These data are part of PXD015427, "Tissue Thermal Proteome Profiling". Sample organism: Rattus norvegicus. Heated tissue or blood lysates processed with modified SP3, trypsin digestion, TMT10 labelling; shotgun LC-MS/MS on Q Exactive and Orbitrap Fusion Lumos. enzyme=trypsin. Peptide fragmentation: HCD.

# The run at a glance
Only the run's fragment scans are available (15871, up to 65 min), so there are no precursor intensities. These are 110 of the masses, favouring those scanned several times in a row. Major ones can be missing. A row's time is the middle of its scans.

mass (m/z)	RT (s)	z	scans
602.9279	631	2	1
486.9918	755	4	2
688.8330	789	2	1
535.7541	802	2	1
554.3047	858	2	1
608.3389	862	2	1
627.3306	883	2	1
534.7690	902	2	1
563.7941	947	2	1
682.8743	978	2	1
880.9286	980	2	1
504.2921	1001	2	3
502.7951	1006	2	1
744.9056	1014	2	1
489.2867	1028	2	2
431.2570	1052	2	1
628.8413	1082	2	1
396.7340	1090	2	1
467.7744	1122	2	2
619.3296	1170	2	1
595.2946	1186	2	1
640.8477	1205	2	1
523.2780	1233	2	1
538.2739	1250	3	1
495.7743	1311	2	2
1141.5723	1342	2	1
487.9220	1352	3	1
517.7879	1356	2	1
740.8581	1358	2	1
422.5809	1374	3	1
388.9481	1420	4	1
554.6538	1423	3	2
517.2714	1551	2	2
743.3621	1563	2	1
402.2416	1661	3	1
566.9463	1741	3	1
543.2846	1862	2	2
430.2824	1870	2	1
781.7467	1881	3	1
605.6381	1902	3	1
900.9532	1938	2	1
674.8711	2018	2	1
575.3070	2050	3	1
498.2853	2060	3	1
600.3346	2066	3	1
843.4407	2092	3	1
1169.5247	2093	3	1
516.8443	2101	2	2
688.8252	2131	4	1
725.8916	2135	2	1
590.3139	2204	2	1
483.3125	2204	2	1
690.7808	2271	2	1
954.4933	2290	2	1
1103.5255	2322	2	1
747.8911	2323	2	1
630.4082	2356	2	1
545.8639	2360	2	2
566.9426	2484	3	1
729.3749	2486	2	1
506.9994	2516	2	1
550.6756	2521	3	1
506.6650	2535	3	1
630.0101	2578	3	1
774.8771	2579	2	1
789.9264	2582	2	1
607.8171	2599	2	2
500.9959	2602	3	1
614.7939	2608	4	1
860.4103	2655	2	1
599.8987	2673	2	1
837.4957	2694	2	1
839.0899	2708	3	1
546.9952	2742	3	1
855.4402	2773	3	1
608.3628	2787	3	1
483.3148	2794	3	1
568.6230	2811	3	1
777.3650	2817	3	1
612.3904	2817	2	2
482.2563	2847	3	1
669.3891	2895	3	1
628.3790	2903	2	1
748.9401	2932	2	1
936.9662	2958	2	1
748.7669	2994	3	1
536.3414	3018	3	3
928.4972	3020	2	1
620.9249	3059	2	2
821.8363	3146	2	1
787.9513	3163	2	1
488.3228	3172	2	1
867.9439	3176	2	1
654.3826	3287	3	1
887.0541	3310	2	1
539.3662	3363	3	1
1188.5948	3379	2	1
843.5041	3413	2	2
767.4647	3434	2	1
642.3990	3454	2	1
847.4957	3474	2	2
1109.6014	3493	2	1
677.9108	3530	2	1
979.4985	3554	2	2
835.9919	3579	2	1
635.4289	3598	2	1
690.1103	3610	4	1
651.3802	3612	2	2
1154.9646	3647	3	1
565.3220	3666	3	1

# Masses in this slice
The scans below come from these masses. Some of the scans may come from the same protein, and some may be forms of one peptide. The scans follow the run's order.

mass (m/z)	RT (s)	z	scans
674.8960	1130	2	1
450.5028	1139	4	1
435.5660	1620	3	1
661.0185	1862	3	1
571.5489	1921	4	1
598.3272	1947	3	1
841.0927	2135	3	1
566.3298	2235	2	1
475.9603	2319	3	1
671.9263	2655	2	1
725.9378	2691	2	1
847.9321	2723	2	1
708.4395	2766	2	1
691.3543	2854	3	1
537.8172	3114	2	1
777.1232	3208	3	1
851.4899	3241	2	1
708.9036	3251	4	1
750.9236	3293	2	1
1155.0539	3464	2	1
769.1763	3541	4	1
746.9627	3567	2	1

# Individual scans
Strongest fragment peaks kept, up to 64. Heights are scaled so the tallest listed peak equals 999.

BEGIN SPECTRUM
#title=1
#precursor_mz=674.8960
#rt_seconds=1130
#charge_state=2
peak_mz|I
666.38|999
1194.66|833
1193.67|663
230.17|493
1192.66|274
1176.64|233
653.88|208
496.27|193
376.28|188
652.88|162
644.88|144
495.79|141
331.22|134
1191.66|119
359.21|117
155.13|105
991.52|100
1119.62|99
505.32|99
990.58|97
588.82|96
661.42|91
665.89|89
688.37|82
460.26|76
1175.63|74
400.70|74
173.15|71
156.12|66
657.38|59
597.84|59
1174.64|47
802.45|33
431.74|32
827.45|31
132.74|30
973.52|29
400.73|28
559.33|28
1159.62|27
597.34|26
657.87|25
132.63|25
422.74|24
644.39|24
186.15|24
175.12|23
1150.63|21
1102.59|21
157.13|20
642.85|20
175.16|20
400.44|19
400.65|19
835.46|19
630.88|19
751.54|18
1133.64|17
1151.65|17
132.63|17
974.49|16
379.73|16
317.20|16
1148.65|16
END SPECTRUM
Candidate: (+229.16)-ETVEREK(+229.16) 98%
Fragment ions: 230.17 is tag ion, 331.22 is a1, 359.21 is b1, 376.28 is y1, 422.74 is b5(2+), 460.26 is b2, 495.79 is y6(2+), 505.32 is y2, 559.33 is b3, 644.39 is y3-17, 661.42 is y3, 665.89 is parent-18(2+), 666.38 is parent-17(2+), 688.37 is b4, 827.45 is b5-17, 973.52 is b6, 990.58 is y6

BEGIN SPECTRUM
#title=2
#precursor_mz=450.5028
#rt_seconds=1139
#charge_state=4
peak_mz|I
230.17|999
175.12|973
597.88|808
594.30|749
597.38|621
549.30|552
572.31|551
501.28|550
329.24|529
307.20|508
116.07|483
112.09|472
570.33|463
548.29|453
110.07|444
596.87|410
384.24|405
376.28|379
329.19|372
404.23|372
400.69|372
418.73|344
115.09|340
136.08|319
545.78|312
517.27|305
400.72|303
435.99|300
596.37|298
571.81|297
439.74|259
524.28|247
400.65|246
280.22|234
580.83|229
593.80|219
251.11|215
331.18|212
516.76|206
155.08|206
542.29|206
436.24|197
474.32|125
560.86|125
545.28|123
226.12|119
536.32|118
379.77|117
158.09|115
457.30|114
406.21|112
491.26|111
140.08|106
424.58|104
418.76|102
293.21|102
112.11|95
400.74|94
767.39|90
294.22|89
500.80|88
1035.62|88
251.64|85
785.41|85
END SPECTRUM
Candidate: (+229.16)-VQRPGPYDRPGTAR 99%
Fragment ions: 112.09 is imm(R-17), 136.08 is imm(Y), 158.09 is y1-17, 175.12 is y1, 230.17 is tag ion, 307.20 is b3(2+), 329.19 is y6(2+), 329.24 is b1, 384.24 is b5(2+), 404.23 is y4, 457.30 is b2, 501.28 is y5, 516.76 is y9(2+), 545.28 is y10(2+), 571.81 is b8(2+), 593.80 is y11(2+), 596.37 is b3-17

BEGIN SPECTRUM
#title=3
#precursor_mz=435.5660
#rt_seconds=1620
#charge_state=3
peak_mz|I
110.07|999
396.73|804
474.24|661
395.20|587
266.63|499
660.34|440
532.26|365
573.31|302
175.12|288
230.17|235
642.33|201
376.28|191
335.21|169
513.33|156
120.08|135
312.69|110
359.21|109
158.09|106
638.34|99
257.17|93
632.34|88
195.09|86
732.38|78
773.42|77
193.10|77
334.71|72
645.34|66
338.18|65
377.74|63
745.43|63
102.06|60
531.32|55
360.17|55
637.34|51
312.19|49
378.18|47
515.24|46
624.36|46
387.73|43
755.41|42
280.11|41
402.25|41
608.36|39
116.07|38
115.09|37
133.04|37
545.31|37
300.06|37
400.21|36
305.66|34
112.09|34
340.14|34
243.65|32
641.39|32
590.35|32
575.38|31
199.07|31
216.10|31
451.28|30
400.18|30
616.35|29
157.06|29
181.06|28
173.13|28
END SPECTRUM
Candidate: (+229.16)-EDVSLHGYR 99%
Fragment ions: 102.06 is imm(E), 110.07 is imm(H), 112.09 is imm(R-17), 158.09 is y1-17, 175.12 is y1, 195.09 is HG internal, 230.17 is tag ion, 266.63 is y4(2+), 338.18 is y2, 359.21 is b1, 378.18 is y3-17, 395.20 is y3, 474.24 is b2, 515.24 is y4-17, 532.26 is y4, 545.31 is a3, 573.31 is b3, 632.34 is a4, 642.33 is b4-18, 645.34 is y5, 660.34 is b4, 732.38 is y6, 745.43 is a5, 755.41 is b5-18, 773.42 is b5

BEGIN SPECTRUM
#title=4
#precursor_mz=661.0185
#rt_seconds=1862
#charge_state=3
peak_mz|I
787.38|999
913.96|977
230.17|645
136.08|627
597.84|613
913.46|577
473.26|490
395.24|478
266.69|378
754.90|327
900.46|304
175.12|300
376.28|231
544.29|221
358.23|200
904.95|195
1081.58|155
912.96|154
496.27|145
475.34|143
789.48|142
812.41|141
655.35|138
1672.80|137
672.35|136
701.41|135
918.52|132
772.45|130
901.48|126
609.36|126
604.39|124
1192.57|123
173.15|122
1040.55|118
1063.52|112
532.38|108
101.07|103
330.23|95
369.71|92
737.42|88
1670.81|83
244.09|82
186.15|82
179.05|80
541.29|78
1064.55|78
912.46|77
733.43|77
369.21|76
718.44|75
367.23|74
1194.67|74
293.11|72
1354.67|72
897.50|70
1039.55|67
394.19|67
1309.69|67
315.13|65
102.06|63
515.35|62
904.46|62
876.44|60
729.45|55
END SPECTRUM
Candidate: (+229.16)-QDAQDLYEAGEK(+229.16)R 99%
Fragment ions: 101.07 is imm(Q), 102.06 is imm(E), 136.08 is imm(Y), 175.12 is y1, 230.17 is tag ion, 244.09 is QD internal, 266.69 is y2(2+), 293.11 is YE internal, 315.13 is DAQ internal, 330.23 is a1, 358.23 is b1, 395.24 is y5(2+), 473.26 is b2, 515.35 is y2-17, 532.38 is y2, 541.29 is y7(2+), 544.29 is b3, 597.84 is y8(2+), 655.35 is y9(2+), 672.35 is b4, 701.41 is y4-17, 718.44 is y4, 754.90 is y11(2+), 772.45 is y5-17, 787.38 is b5, 789.48 is y5, 812.41 is y12(2+), 900.46 is b6, 918.52 is y6, 1063.52 is b7, 1064.55 is y7-17, 1081.58 is y7, 1192.57 is b8, 1194.67 is y8, 1309.69 is y9
Probable second peptide in the scan: (+229.16)-HELQANC(+57.02)YEEVK(+229.16), 3+, precursor 660.01. Ions: 376.28 is y1, 475.34 is y2, 496.27 is b2, 604.39 is y3, 609.36 is b3, 733.43 is y4, 737.42 is b4

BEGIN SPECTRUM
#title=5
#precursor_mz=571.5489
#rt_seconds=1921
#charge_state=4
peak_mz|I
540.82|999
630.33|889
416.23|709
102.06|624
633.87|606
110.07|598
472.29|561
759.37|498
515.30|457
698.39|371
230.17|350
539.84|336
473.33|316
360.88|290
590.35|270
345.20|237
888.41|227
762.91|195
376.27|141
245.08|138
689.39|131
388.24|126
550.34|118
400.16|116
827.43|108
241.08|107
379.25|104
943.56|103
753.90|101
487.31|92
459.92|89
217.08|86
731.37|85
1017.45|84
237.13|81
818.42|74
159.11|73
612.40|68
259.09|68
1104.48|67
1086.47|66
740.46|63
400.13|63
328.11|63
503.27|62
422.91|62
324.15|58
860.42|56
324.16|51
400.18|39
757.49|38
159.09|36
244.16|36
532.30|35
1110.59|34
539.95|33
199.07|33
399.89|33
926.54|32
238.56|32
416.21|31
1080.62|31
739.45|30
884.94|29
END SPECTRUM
Candidate: (+229.16)-DAVN(+0.98)EEESVHWQRPK(+229.16) 99%
Fragment ions: 102.06 is imm(E), 110.07 is imm(H), 159.09 is imm(W), 199.07 is ES-18 internal, 217.08 is ES internal, 230.17 is tag ion, 237.13 is VH internal, 241.08 is EE-18 internal, 245.08 is N(+0.98)E internal, 259.09 is EE internal, 324.15 is HW internal, 324.16 is SVH internal, 345.20 is b1, 360.88 is y6(3+), 376.27 is y1, 379.25 is y4(2+), 388.24 is a2, 416.23 is b2, 422.91 is y8(3+), 472.29 is y5(2+), 473.33 is y2, 487.31 is a3, 515.30 is b3, 532.30 is y6-17(2+), 540.82 is y6(2+), 590.35 is y7(2+), 612.40 is y3-17, 630.33 is b4, 633.87 is y8(2+), 689.39 is y9-18(2+), 698.39 is y9(2+), 731.37 is a5, 740.46 is y4-17, 753.90 is y10-18(2+), 757.49 is y4, 759.37 is b5, 762.91 is y10(2+), 818.42 is y11-18(2+), 827.43 is y11(2+), 860.42 is a6, 884.94 is y12(2+), 888.41 is b6, 926.54 is y5-17, 943.56 is y5, 1017.45 is b7, 1080.62 is y6, 1086.47 is b8-18, 1104.48 is b8

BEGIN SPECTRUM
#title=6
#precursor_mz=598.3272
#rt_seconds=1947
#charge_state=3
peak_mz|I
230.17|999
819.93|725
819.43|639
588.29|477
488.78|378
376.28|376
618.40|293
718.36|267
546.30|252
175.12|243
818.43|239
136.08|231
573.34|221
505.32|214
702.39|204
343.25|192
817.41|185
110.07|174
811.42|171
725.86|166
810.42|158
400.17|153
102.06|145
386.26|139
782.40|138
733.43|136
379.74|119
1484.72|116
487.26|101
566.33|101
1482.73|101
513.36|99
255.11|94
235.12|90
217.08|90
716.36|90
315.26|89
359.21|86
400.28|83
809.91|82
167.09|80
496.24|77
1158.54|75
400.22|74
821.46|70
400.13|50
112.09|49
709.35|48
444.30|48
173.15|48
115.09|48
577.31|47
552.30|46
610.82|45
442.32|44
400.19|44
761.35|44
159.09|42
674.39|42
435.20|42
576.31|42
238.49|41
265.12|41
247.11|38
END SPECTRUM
Candidate: (+229.16)-LTEEDRSDLEK(+229.16) 99%
Fragment ions: 102.06 is imm(E), 112.09 is imm(R-17), 230.17 is tag ion, 315.26 is a1, 343.25 is b1, 376.28 is y1, 444.30 is b2, 487.26 is b6(2+), 488.78 is y6(2+), 505.32 is y2, 546.30 is y7(2+), 573.34 is b3, 588.29 is b8(2+), 610.82 is y8(2+), 618.40 is y3, 674.39 is a4, 702.39 is b4, 709.35 is b10(2+), 725.86 is y10(2+), 733.43 is y4, 817.41 is b5, 1158.54 is b8-17

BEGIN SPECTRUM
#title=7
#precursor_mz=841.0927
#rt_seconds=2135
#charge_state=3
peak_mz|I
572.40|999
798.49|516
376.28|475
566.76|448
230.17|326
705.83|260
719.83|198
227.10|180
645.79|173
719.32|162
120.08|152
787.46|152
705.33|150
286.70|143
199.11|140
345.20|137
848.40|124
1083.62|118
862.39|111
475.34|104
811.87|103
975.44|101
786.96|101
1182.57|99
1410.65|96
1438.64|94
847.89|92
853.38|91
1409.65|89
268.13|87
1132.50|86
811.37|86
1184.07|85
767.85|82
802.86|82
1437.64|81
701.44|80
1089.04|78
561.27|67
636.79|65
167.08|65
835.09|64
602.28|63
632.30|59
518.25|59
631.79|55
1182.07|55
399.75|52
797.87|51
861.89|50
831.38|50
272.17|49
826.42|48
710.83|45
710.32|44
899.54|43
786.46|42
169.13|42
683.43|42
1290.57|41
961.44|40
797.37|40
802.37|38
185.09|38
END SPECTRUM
Candidate: (+229.16)-DSEGRNEDASFPSTPEPVK(+229.16) as its M+1 isotope 99%
Fragment ions: 120.08 is imm(F), 167.08 is PS-18 internal, 185.09 is PS internal, 199.11 is TP internal, 227.10 is PE internal, 230.17 is tag ion, 286.70 is y3(2+), 345.20 is b1, 376.28 is y1, 399.75 is y5(2+), 475.34 is y2, 561.27 is b3, 566.76 is b8(2+), 572.40 is y3, 602.28 is b9(2+), 636.79 is b10-18(2+), 645.79 is b10(2+), 683.43 is y4-18, 701.44 is y4, 710.32 is b11-18(2+), 710.83 is b11-18(2+)+i, 719.32 is b11(2+), 719.83 is b11(2+)+i, 767.85 is b12(2+), 798.49 is y5, 802.37 is b13-18(2+), 802.86 is b13-18(2+)+i, 811.37 is b13(2+), 811.87 is b13(2+)+i, 835.09 is parent-17(3+), 853.38 is b14-17(2+), 861.89 is b14(2+), 862.39 is b14(2+)+i, 899.54 is y6, 1083.62 is y8, 1132.50 is b8, 1290.57 is b10, 1409.65 is a11, 1410.65 is a11+i, 1437.64 is b11, 1438.64 is b11+i

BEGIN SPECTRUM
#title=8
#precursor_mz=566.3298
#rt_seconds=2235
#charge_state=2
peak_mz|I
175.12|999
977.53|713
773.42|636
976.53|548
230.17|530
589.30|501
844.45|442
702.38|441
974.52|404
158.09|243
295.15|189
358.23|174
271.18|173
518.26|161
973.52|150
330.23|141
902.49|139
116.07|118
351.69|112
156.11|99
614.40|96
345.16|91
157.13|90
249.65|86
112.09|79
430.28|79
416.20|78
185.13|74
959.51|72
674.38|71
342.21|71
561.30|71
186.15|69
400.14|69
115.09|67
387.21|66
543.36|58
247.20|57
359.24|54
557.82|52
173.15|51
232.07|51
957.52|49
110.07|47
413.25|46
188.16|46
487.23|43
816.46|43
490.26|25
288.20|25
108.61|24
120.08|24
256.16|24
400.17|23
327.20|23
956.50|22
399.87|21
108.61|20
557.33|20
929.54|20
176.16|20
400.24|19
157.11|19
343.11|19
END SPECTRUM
Candidate: (+229.16)-QC(+57.02)ALAALR 99%
Fragment ions: 112.09 is imm(R-17), 157.11 is y1-18, 157.13 is AL-28 internal, 158.09 is y1-17, 175.12 is y1, 185.13 is AL internal, 230.17 is tag ion, 232.07 is C(+57.02)A internal, 256.16 is ALA internal, 271.18 is y2-17, 288.20 is y2, 327.20 is ALAA internal, 330.23 is a1, 342.21 is y3-17, 345.16 is C(+57.02)AL internal, 358.23 is b1, 359.24 is y3, 413.25 is y4-17, 416.20 is C(+57.02)ALA internal, 430.28 is y4, 490.26 is a2, 518.26 is b2, 543.36 is y5, 557.33 is parent-18(2+), 557.82 is parent-17(2+), 561.30 is a3, 589.30 is b3, 614.40 is y6, 674.38 is a4, 702.38 is b4, 773.42 is b5, 816.46 is a6, 844.45 is b6

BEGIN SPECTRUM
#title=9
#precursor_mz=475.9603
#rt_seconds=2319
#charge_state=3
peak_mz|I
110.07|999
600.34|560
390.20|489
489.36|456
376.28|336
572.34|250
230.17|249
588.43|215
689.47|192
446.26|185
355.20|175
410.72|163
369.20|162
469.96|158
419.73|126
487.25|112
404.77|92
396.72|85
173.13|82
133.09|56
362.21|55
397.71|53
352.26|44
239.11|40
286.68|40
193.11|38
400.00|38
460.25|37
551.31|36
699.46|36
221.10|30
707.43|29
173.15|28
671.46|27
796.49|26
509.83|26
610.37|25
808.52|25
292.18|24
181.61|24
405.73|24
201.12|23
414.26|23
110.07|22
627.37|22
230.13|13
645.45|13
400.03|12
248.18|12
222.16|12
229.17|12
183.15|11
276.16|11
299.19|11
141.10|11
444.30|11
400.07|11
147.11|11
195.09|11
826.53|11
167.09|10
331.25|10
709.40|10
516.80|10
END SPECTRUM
Candidate: (+229.16)-C(+57.02)PLHTVLK(+229.16) 99%
Fragment ions: 110.07 is imm(H), 173.13 is TV-28 internal, 201.12 is TV internal, 221.10 is HT-18 internal, 230.17 is tag ion, 239.11 is HT internal, 362.21 is a1, 369.20 is b4(2+), 376.28 is y1, 390.20 is b1, 404.77 is y5-18(2+), 410.72 is b5-18(2+), 419.73 is b5(2+), 460.25 is b6-18(2+), 469.96 is parent-18(3+), 487.25 is b2, 489.36 is y2, 509.83 is y7-18(2+), 516.80 is b7-18(2+), 572.34 is a3, 588.43 is y3, 600.34 is b3, 671.46 is y4-18, 689.47 is y4, 808.52 is y5-18, 826.53 is y5

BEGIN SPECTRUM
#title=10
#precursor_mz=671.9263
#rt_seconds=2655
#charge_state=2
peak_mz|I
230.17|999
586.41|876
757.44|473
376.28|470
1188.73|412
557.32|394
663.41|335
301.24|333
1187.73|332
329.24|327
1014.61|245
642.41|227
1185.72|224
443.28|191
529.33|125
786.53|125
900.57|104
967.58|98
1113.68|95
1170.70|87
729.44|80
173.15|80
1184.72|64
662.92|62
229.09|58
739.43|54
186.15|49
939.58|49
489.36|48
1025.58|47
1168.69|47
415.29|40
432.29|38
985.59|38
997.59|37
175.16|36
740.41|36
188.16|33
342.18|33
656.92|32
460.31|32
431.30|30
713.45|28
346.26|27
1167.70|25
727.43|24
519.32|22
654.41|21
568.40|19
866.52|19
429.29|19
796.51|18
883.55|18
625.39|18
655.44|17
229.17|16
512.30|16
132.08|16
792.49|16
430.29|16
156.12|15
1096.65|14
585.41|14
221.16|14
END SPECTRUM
Candidate: (+229.16)-VNNLSPLK(+229.16) 99%
Fragment ions: 229.09 is NN internal, 230.17 is tag ion, 301.24 is a1, 329.24 is b1, 342.18 is NNL internal, 376.28 is y1, 415.29 is a2, 443.28 is b2, 489.36 is y2, 529.33 is a3, 557.32 is b3, 568.40 is y3-18, 586.41 is y3, 655.44 is y4-18, 662.92 is parent-18(2+), 663.41 is parent-17(2+), 729.44 is a5, 739.43 is b5-18, 740.41 is b5-17, 757.44 is b5, 786.53 is y5, 883.55 is y6-17, 900.57 is y6, 939.58 is a7, 967.58 is b7, 997.59 is y7-17, 1014.61 is y7

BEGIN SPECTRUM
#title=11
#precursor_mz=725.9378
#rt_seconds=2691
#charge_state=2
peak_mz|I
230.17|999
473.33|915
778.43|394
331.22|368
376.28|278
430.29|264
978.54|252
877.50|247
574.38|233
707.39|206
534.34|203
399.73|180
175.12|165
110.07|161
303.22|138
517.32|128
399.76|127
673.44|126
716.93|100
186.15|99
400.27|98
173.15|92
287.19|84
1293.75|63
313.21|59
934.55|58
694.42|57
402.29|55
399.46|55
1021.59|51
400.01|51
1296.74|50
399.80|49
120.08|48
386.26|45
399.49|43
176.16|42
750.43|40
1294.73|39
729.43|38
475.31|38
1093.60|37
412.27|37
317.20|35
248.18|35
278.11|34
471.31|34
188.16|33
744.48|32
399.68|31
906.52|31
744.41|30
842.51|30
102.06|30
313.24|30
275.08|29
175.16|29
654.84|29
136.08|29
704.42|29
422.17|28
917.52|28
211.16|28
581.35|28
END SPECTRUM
Candidate: (+229.16)-TVSW(+3.99)AVTPK(+229.16) 90%
Fragment ions: 230.17 is tag ion, 278.11 is SW(+3.99) internal, 303.22 is a1, 331.22 is b1, 376.28 is y1, 402.29 is a2, 412.27 is b2-18, 430.29 is b2, 473.33 is y2, 517.32 is b3, 574.38 is y3, 673.44 is y4, 707.39 is b4, 716.93 is parent-18(2+), 744.48 is y5, 750.43 is a5, 778.43 is b5, 877.50 is b6, 917.52 is y6-17, 934.55 is y6, 978.54 is b7, 1021.59 is y7

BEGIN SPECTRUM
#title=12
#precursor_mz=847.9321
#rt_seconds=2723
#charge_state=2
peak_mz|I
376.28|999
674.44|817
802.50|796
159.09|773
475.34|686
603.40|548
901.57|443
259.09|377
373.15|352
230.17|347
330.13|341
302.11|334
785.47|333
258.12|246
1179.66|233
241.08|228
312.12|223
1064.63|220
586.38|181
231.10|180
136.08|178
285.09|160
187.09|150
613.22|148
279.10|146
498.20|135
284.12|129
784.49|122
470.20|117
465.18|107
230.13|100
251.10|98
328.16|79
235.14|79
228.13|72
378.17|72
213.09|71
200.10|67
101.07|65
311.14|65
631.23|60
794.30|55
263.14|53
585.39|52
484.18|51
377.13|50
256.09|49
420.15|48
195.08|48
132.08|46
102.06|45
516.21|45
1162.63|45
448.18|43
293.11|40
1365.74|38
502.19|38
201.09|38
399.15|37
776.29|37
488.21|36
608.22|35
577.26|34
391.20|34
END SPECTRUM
Candidate: EEAWDYVQAQVK(+229.16) 99%
Fragment ions: 101.07 is imm(Q), 102.06 is a1, 136.08 is imm(Y), 159.09 is imm(W), 200.10 is QA internal, 201.09 is EA internal, 228.13 is VQ internal, 230.13 is AW-28 internal, 230.17 is tag ion, 231.10 is a2, 235.14 is YV-28 internal, 241.08 is b2-18, 251.10 is DY-28 internal, 258.12 is AW internal, 259.09 is b2, 263.14 is YV internal, 279.10 is DY internal, 302.11 is WD internal, 312.12 is b3-18, 328.16 is QAQ internal, 330.13 is b3, 373.15 is AWD internal, 376.28 is y1, 378.17 is DYV internal, 391.20 is YVQ internal, 465.18 is WDY internal, 475.34 is y2, 488.21 is a4, 498.20 is b4-18, 502.19 is EAWD internal, 516.21 is b4, 585.39 is y3-18, 586.38 is y3-17, 603.40 is y3, 613.22 is b5-18, 631.23 is b5, 674.44 is y4, 776.29 is b6-18, 785.47 is y5-17, 794.30 is b6, 802.50 is y5, 901.57 is y6, 1064.63 is y7, 1162.63 is y8-17, 1179.66 is y8, 1365.74 is y9

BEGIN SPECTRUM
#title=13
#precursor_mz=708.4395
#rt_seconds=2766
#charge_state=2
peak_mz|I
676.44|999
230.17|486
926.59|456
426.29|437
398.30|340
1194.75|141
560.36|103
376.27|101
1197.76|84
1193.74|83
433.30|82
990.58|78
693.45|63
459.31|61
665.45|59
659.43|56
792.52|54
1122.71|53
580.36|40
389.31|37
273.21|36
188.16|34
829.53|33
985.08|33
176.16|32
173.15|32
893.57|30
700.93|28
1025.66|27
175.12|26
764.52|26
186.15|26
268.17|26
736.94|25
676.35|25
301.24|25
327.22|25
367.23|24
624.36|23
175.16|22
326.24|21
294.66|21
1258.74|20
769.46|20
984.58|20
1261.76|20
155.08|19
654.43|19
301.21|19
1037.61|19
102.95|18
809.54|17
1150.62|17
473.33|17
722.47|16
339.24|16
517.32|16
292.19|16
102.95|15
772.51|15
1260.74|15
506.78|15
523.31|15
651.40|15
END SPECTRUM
Candidate: (+229.16)-PVPGLVTM(+15.99)K(+229.16) 99%
Fragment ions: 230.17 is tag ion, 268.17 is PGL internal, 327.22 is b1, 367.23 is VPGL internal, 376.27 is y1, 398.30 is a2, 426.29 is b2, 459.31 is y2-64, 523.31 is y2, 560.36 is y3-64, 580.36 is b4, 624.36 is y3, 659.43 is y4-64, 665.45 is a5, 676.44 is parent-64(2+), 693.45 is b5, 764.52 is a6, 772.51 is y5-64, 792.52 is b6, 829.53 is y6-64, 893.57 is b7, 926.59 is y7-64, 990.58 is y7, 1025.66 is y8-64

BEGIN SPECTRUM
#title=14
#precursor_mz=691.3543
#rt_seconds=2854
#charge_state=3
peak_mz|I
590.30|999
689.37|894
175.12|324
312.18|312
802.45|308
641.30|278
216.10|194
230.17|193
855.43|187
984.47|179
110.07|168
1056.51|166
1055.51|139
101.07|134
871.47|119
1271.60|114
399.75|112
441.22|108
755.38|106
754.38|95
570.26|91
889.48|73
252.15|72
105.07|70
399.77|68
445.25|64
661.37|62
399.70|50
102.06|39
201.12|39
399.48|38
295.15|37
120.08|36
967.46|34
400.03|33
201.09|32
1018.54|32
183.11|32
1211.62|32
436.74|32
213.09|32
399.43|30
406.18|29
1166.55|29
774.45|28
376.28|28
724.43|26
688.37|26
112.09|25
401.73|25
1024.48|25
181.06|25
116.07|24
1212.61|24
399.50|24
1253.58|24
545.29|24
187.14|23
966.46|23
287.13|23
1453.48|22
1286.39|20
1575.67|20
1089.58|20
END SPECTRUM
Candidate: (+229.16)-GTSDVLSQAETLAEEHR 99%
Fragment ions: 101.07 is imm(Q), 102.06 is imm(E), 110.07 is imm(H), 112.09 is imm(R-17), 175.12 is y1, 183.11 is LS-18 internal, 201.09 is AE internal, 201.12 is LS internal, 216.10 is SQ internal, 230.17 is tag ion, 287.13 is SQA internal, 295.15 is y2-17, 312.18 is y2, 441.22 is y3, 570.26 is y4, 590.30 is b4, 641.30 is y5, 661.37 is a5, 689.37 is b5, 754.38 is y6, 774.45 is a6, 802.45 is b6, 855.43 is y7, 871.47 is b7-18, 889.48 is b7, 966.46 is y8-18, 984.47 is y8, 1055.51 is y9, 1056.51 is y9+i, 1166.55 is y10-17, 1253.58 is y11-17

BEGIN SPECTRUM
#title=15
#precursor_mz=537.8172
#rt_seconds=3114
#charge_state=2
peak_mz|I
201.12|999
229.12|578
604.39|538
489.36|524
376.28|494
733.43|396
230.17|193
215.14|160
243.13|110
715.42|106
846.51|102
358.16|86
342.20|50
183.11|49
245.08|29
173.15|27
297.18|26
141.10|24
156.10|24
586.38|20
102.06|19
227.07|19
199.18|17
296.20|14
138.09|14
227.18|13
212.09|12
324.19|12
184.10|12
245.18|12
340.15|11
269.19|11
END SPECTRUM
Candidate: DLLEDLK(+229.16) 90%; or DLIEDLK(+229.16) 10%
Fragment ions for the first candidate: 102.06 is imm(E), 199.18 is LL-28 internal, 201.12 is a2, 215.14 is LE-28 internal, 227.07 is ED-18 internal, 227.18 is LL internal, 229.12 is b2, 230.17 is tag ion, 243.13 is LE internal, 245.08 is ED internal, 324.19 is b3-18, 340.15 is LED-18 internal, 342.20 is b3, 358.16 is LED internal, 376.28 is y1, 489.36 is y2, 586.38 is y3-18, 604.39 is y3, 715.42 is y4-18, 733.43 is y4, 846.51 is y5

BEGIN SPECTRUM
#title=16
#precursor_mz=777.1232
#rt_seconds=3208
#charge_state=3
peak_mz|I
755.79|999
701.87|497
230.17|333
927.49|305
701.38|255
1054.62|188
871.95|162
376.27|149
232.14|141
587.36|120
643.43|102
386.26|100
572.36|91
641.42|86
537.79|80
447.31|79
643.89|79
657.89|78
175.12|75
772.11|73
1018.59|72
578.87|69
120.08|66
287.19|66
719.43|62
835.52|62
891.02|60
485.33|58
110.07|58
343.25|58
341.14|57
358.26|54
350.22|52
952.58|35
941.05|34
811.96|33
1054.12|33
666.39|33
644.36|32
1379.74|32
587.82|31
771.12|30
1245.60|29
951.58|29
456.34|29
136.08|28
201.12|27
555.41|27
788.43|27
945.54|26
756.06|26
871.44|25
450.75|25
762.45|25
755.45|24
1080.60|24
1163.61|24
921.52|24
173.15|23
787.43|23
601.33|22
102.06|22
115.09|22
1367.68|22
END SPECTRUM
Candidate: (+229.16)-GVVSFPIRVEPGM(+15.99)APVAK(+229.16) as its M+1 isotope 55%; or (+229.16)-GVVSFPIRVEP(+15.99)GMAPVAK(+229.16) as its M+1 isotope 30%
Fragment ions for the first candidate: 102.06 is imm(E), 120.08 is imm(F), 230.17 is tag ion, 287.19 is b1, 358.26 is a2, 376.27 is y1, 386.26 is b2, 447.31 is y2, 485.33 is b3, 572.36 is b4, 643.43 is y4, 719.43 is b5, 755.45 is parent-64(3+), 755.79 is parent-64(3+)+i, 771.12 is parent-17(3+), 951.58 is y8-64, 952.58 is y8-64+i

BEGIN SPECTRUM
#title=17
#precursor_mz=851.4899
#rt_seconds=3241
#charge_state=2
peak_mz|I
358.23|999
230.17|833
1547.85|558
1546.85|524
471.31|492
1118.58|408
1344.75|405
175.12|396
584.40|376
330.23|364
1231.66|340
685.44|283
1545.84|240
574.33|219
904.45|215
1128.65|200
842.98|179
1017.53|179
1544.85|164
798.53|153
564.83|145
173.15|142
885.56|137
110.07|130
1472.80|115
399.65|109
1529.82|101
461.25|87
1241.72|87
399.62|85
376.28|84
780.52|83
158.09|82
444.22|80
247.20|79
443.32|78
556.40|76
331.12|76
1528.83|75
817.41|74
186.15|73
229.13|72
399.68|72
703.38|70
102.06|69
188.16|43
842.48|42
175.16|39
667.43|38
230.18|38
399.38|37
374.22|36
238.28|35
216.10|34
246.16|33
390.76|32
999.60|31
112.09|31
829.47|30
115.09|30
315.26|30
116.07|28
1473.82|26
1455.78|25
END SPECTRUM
Candidate: (+229.16)-QLLTLSNELSQAR 99%
Fragment ions: 102.06 is imm(E), 112.09 is imm(R-17), 158.09 is y1-17, 175.12 is y1, 216.10 is SQ internal, 229.13 is y2-17, 230.17 is tag ion, 246.16 is y2, 330.23 is a1, 331.12 is SNE internal, 358.23 is b1, 374.22 is y3, 443.32 is a2, 444.22 is y4-17, 461.25 is y4, 471.31 is b2, 556.40 is a3, 574.33 is y5, 584.40 is b3, 667.43 is b4-18, 685.44 is b4, 703.38 is y6, 780.52 is b5-18, 798.53 is b5, 817.41 is y7, 842.48 is parent-18(2+), 842.98 is parent-17(2+), 885.56 is b6, 904.45 is y8, 999.60 is b7, 1017.53 is y9, 1118.58 is y10, 1128.65 is b8, 1231.66 is y11, 1241.72 is b9, 1344.75 is y12

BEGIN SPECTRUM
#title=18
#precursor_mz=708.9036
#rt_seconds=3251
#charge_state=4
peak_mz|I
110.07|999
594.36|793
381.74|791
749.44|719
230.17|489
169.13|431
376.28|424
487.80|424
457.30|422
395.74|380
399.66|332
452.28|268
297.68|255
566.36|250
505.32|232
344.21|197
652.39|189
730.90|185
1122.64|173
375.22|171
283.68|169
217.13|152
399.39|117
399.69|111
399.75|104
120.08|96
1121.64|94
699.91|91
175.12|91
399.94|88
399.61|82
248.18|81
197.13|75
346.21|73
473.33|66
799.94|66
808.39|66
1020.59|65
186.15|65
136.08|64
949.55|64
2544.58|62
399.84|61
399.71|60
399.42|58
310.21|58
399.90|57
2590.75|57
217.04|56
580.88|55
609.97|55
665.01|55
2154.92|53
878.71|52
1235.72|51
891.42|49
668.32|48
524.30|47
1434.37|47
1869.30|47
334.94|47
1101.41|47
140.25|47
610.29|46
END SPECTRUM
Candidate: (+229.16)-NLHPVLAVGSQDHITASLPFEK(+229.16) as its M+1 isotope 99%
Fragment ions: 110.07 is imm(H), 120.08 is imm(F), 169.13 is PV-28 internal, 197.13 is PV internal, 230.17 is tag ion, 297.68 is b3(2+), 310.21 is PVL internal, 344.21 is b1, 346.21 is b4(2+), 375.22 is y4(2+), 376.28 is y1, 395.74 is b5(2+), 452.28 is b6(2+), 457.30 is b2, 487.80 is b7(2+), 505.32 is y2, 566.36 is a3, 594.36 is b3, 652.39 is y3, 730.90 is b12(2+), 749.44 is y4, 949.55 is y6, 1020.59 is y7, 1121.64 is y8, 1122.64 is y8+i

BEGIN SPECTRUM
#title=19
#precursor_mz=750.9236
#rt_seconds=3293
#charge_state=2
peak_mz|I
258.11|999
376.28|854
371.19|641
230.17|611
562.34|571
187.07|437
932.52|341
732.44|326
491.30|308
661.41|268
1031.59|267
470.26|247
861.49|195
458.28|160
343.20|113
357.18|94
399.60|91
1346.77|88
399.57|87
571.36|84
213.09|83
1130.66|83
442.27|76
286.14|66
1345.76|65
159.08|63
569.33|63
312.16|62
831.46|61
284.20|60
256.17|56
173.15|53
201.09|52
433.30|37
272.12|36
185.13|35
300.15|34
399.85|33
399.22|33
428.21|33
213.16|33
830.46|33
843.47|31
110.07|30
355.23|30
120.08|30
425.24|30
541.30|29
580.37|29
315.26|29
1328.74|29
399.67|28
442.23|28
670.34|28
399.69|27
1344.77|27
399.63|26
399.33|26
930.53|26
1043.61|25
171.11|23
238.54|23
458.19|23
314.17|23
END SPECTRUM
Candidate: DAALVVAEAVADK(+229.16) 90%
Fragment ions: 159.08 is a2, 171.11 is VA internal, 185.13 is AL internal, 187.07 is b2, 201.09 is AE internal, 213.16 is LV internal, 230.17 is tag ion, 256.17 is AAL internal, 258.11 is b3, 272.12 is AEA internal, 284.20 is ALV internal, 286.14 is VAD internal, 300.15 is VAE internal, 343.20 is a4, 355.23 is AALV internal, 357.18 is AVAD internal, 371.19 is b4, 376.28 is y1, 399.22 is VVAE internal, 442.27 is a5, 470.26 is b5, 491.30 is y2, 562.34 is y3, 569.33 is b6, 661.41 is y4, 732.44 is y5, 843.47 is y6-18, 861.49 is y6, 932.52 is y7, 1031.59 is y8, 1130.66 is y9

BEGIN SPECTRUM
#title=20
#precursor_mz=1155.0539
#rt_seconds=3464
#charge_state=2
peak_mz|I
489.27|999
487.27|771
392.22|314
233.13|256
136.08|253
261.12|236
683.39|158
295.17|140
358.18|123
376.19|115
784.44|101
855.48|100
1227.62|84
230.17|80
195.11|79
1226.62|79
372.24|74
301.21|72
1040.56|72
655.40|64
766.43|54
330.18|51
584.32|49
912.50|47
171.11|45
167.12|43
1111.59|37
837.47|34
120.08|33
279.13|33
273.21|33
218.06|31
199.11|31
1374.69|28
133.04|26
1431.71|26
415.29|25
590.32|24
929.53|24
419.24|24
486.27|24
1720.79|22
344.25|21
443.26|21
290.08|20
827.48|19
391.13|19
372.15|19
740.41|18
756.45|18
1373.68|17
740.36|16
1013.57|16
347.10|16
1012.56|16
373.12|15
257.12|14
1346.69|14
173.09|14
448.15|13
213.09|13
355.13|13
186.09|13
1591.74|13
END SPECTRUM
Candidate: (+229.16)-AADPVTAGQADFGC(+57.02)ETPPYL 99%
Fragment ions: 120.08 is imm(F), 133.04 is imm(C(cam)), 136.08 is imm(Y), 167.12 is PP-28 internal, 171.11 is TP-28 internal, 173.09 is TA internal, 186.09 is GQ internal, 195.11 is PP internal, 199.11 is TP internal, 213.09 is DP internal, 218.06 is GC(+57.02) internal, 230.17 is tag ion, 233.13 is PY-28 internal, 257.12 is AGQ internal, 261.12 is PY internal, 273.21 is a1, 290.08 is C(+57.02)E internal, 295.17 is y2, 301.21 is b1, 344.25 is a2, 347.10 is GC(+57.02)E internal, 358.18 is PPY internal, 372.15 is GQAD internal, 372.24 is b2, 373.12 is C(+57.02)ET-18 internal, 391.13 is C(+57.02)ET internal, 392.22 is y3, 448.15 is GC(+57.02)ET internal, 487.27 is b3, 489.27 is y4, 584.32 is b4, 590.32 is y5, 655.40 is a5, 683.39 is b5, 756.45 is a6, 766.43 is b6-18, 784.44 is b6, 827.48 is a7, 837.47 is b7-18, 855.48 is b7, 912.50 is b8, 1012.56 is a9, 1013.57 is a9+i, 1040.56 is b9, 1111.59 is b10, 1226.62 is b11, 1227.62 is b11+i, 1373.68 is b12, 1374.69 is b12+i

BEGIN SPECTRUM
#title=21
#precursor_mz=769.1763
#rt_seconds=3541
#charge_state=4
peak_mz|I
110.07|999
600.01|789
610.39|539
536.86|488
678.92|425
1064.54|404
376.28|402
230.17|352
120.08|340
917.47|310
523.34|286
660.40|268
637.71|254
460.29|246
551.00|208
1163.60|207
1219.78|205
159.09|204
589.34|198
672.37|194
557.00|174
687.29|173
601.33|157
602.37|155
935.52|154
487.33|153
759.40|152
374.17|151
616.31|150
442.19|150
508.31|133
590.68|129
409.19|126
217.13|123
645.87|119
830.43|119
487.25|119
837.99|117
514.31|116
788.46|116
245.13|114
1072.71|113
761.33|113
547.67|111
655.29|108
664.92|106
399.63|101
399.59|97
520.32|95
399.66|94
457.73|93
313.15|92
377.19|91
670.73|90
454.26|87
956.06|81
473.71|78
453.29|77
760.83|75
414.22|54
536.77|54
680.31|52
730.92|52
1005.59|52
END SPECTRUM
Candidate: (+229.16)-K(+229.16)VTSVVFHPSQELVFSASPDATIR 90%
Fragment ions: 110.07 is imm(H), 120.08 is imm(F), 230.17 is tag ion, 313.15 is PSQ internal, 442.19 is PSQE internal, 460.29 is y4, 487.33 is b5(2+), 514.31 is b10(3+), 536.86 is b6(2+), 557.00 is b11(3+), 600.01 is b12(3+), 610.39 is b7(2+), 637.71 is b13(3+), 670.73 is b14(3+), 672.37 is y6, 678.92 is b8(2+), 759.40 is y7, 830.43 is y8, 917.47 is y9, 956.06 is b13(2+), 1005.59 is b14(2+), 1064.54 is y10, 1072.71 is b6, 1163.60 is y11, 1219.78 is b7

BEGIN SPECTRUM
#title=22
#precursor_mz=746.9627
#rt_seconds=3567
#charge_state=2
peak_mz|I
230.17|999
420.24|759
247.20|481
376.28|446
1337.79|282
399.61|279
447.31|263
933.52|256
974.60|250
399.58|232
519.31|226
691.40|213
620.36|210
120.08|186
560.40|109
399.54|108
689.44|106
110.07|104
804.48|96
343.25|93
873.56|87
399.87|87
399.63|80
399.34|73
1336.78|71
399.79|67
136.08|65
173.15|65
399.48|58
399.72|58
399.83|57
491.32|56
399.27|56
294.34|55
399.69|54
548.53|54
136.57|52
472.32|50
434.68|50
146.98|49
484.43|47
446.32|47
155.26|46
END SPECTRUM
Candidate: (+229.16)-W(+3.99)VTALELAK(+229.16) 90%
Fragment ions: 230.17 is tag ion, 376.28 is y1, 420.24 is b1, 447.31 is y2, 491.32 is a2, 519.31 is b2, 560.40 is y3, 620.36 is b3, 689.44 is y4, 691.40 is b4, 804.48 is b5, 873.56 is y6, 933.52 is b6, 974.60 is y7

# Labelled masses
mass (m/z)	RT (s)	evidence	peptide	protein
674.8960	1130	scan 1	(+229.16)-ETVEREK(+229.16)	Ezr
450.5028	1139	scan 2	(+229.16)-VQRPGPYDRPGTAR	Hnrnpf
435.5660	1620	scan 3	(+229.16)-EDVSLHGYR	Twf1
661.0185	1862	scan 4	(+229.16)-QDAQDLYEAGEK(+229.16)R	Anxa4
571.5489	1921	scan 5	(+229.16)-DAVN(+0.98)EEESVHWQRPK(+229.16)	A1m
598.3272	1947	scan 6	(+229.16)-LTEEDRSDLEK(+229.16)	Dst
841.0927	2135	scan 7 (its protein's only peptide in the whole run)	(+229.16)-DSEGRNEDASFPSTPEPVK(+229.16) as its M+1 isotope	Rtn4 (rests on one peptide)
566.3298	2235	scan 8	(+229.16)-QC(+57.02)ALAALR	Pfkfb3
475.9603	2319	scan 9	(+229.16)-C(+57.02)PLHTVLK(+229.16)	Pfkfb3 (or a close relative)
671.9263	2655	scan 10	(+229.16)-VNNLSPLK(+229.16)	Itgad
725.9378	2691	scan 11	(+229.16)-TVSW(+3.99)AVTPK(+229.16)	A1m
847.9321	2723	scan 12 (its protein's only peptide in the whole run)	EEAWDYVQAQVK(+229.16)	Cd82 (rests on one peptide)
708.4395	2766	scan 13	(+229.16)-PVPGLVTM(+15.99)K(+229.16)	A1m
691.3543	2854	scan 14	(+229.16)-GTSDVLSQAETLAEEHR	Dst
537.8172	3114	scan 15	DLLEDLK(+229.16)	Anxa4
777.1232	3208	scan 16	(+229.16)-GVVSFPIRVEPGM(+15.99)APVAK(+229.16) as its M+1 isotope (site uncertain)	A1m
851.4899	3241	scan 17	(+229.16)-QLLTLSNELSQAR	Ezr
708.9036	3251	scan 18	(+229.16)-NLHPVLAVGSQDHITASLPFEK(+229.16) as its M+1 isotope	Itgad
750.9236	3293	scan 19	DAALVVAEAVADK(+229.16)	Rangap1
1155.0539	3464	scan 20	(+229.16)-AADPVTAGQADFGC(+57.02)ETPPYL	Itgad
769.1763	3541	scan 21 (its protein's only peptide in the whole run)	(+229.16)-K(+229.16)VTSVVFHPSQELVFSASPDATIR	Prpf19 (rests on one peptide)
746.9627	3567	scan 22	(+229.16)-W(+3.99)VTALELAK(+229.16)	Osbp

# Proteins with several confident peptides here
- Scans 1 and 17: 2 peptides of Ezrin (Ezr, P31977). These scans cover residues 331-337 and 530-542 of its 586 residues.
- Scans 4 and 15: 2 peptides of Annexin A4 (Anxa4, P55260). These scans cover residues 63-69 and 173-185 of its 319 residues.
- Scans 5, 11, 13 and 16: 4 peptides of Alpha-1-macroglobulin (A1m, Q63041). These scans cover residues 257-265, 521-538, 869-877 and 1187-1201 of its 1500 residues.
- Scans 6 and 14: 2 peptides of Dystonin (Dst, A0A8I5ZQD4). These scans cover residues 1683-1693 and 5230-5246 of its 7701 residues.
- Scans 8 and 9: 2 peptides of 6-phosphofructo-2-kinase/fructose-2,6-bisphosphatase 3 (Pfkfb3, O35552). These scans cover residues 101-108 and 412-419 of its 555 residues. 1 of the peptides could also come from a close relative.
- Scans 10, 18 and 20: 3 peptides of Integrin alpha-D (Itgad, Q9QYE7). These scans cover residues 746-767, 954-961 and 1140-1159 of its 1161 residues.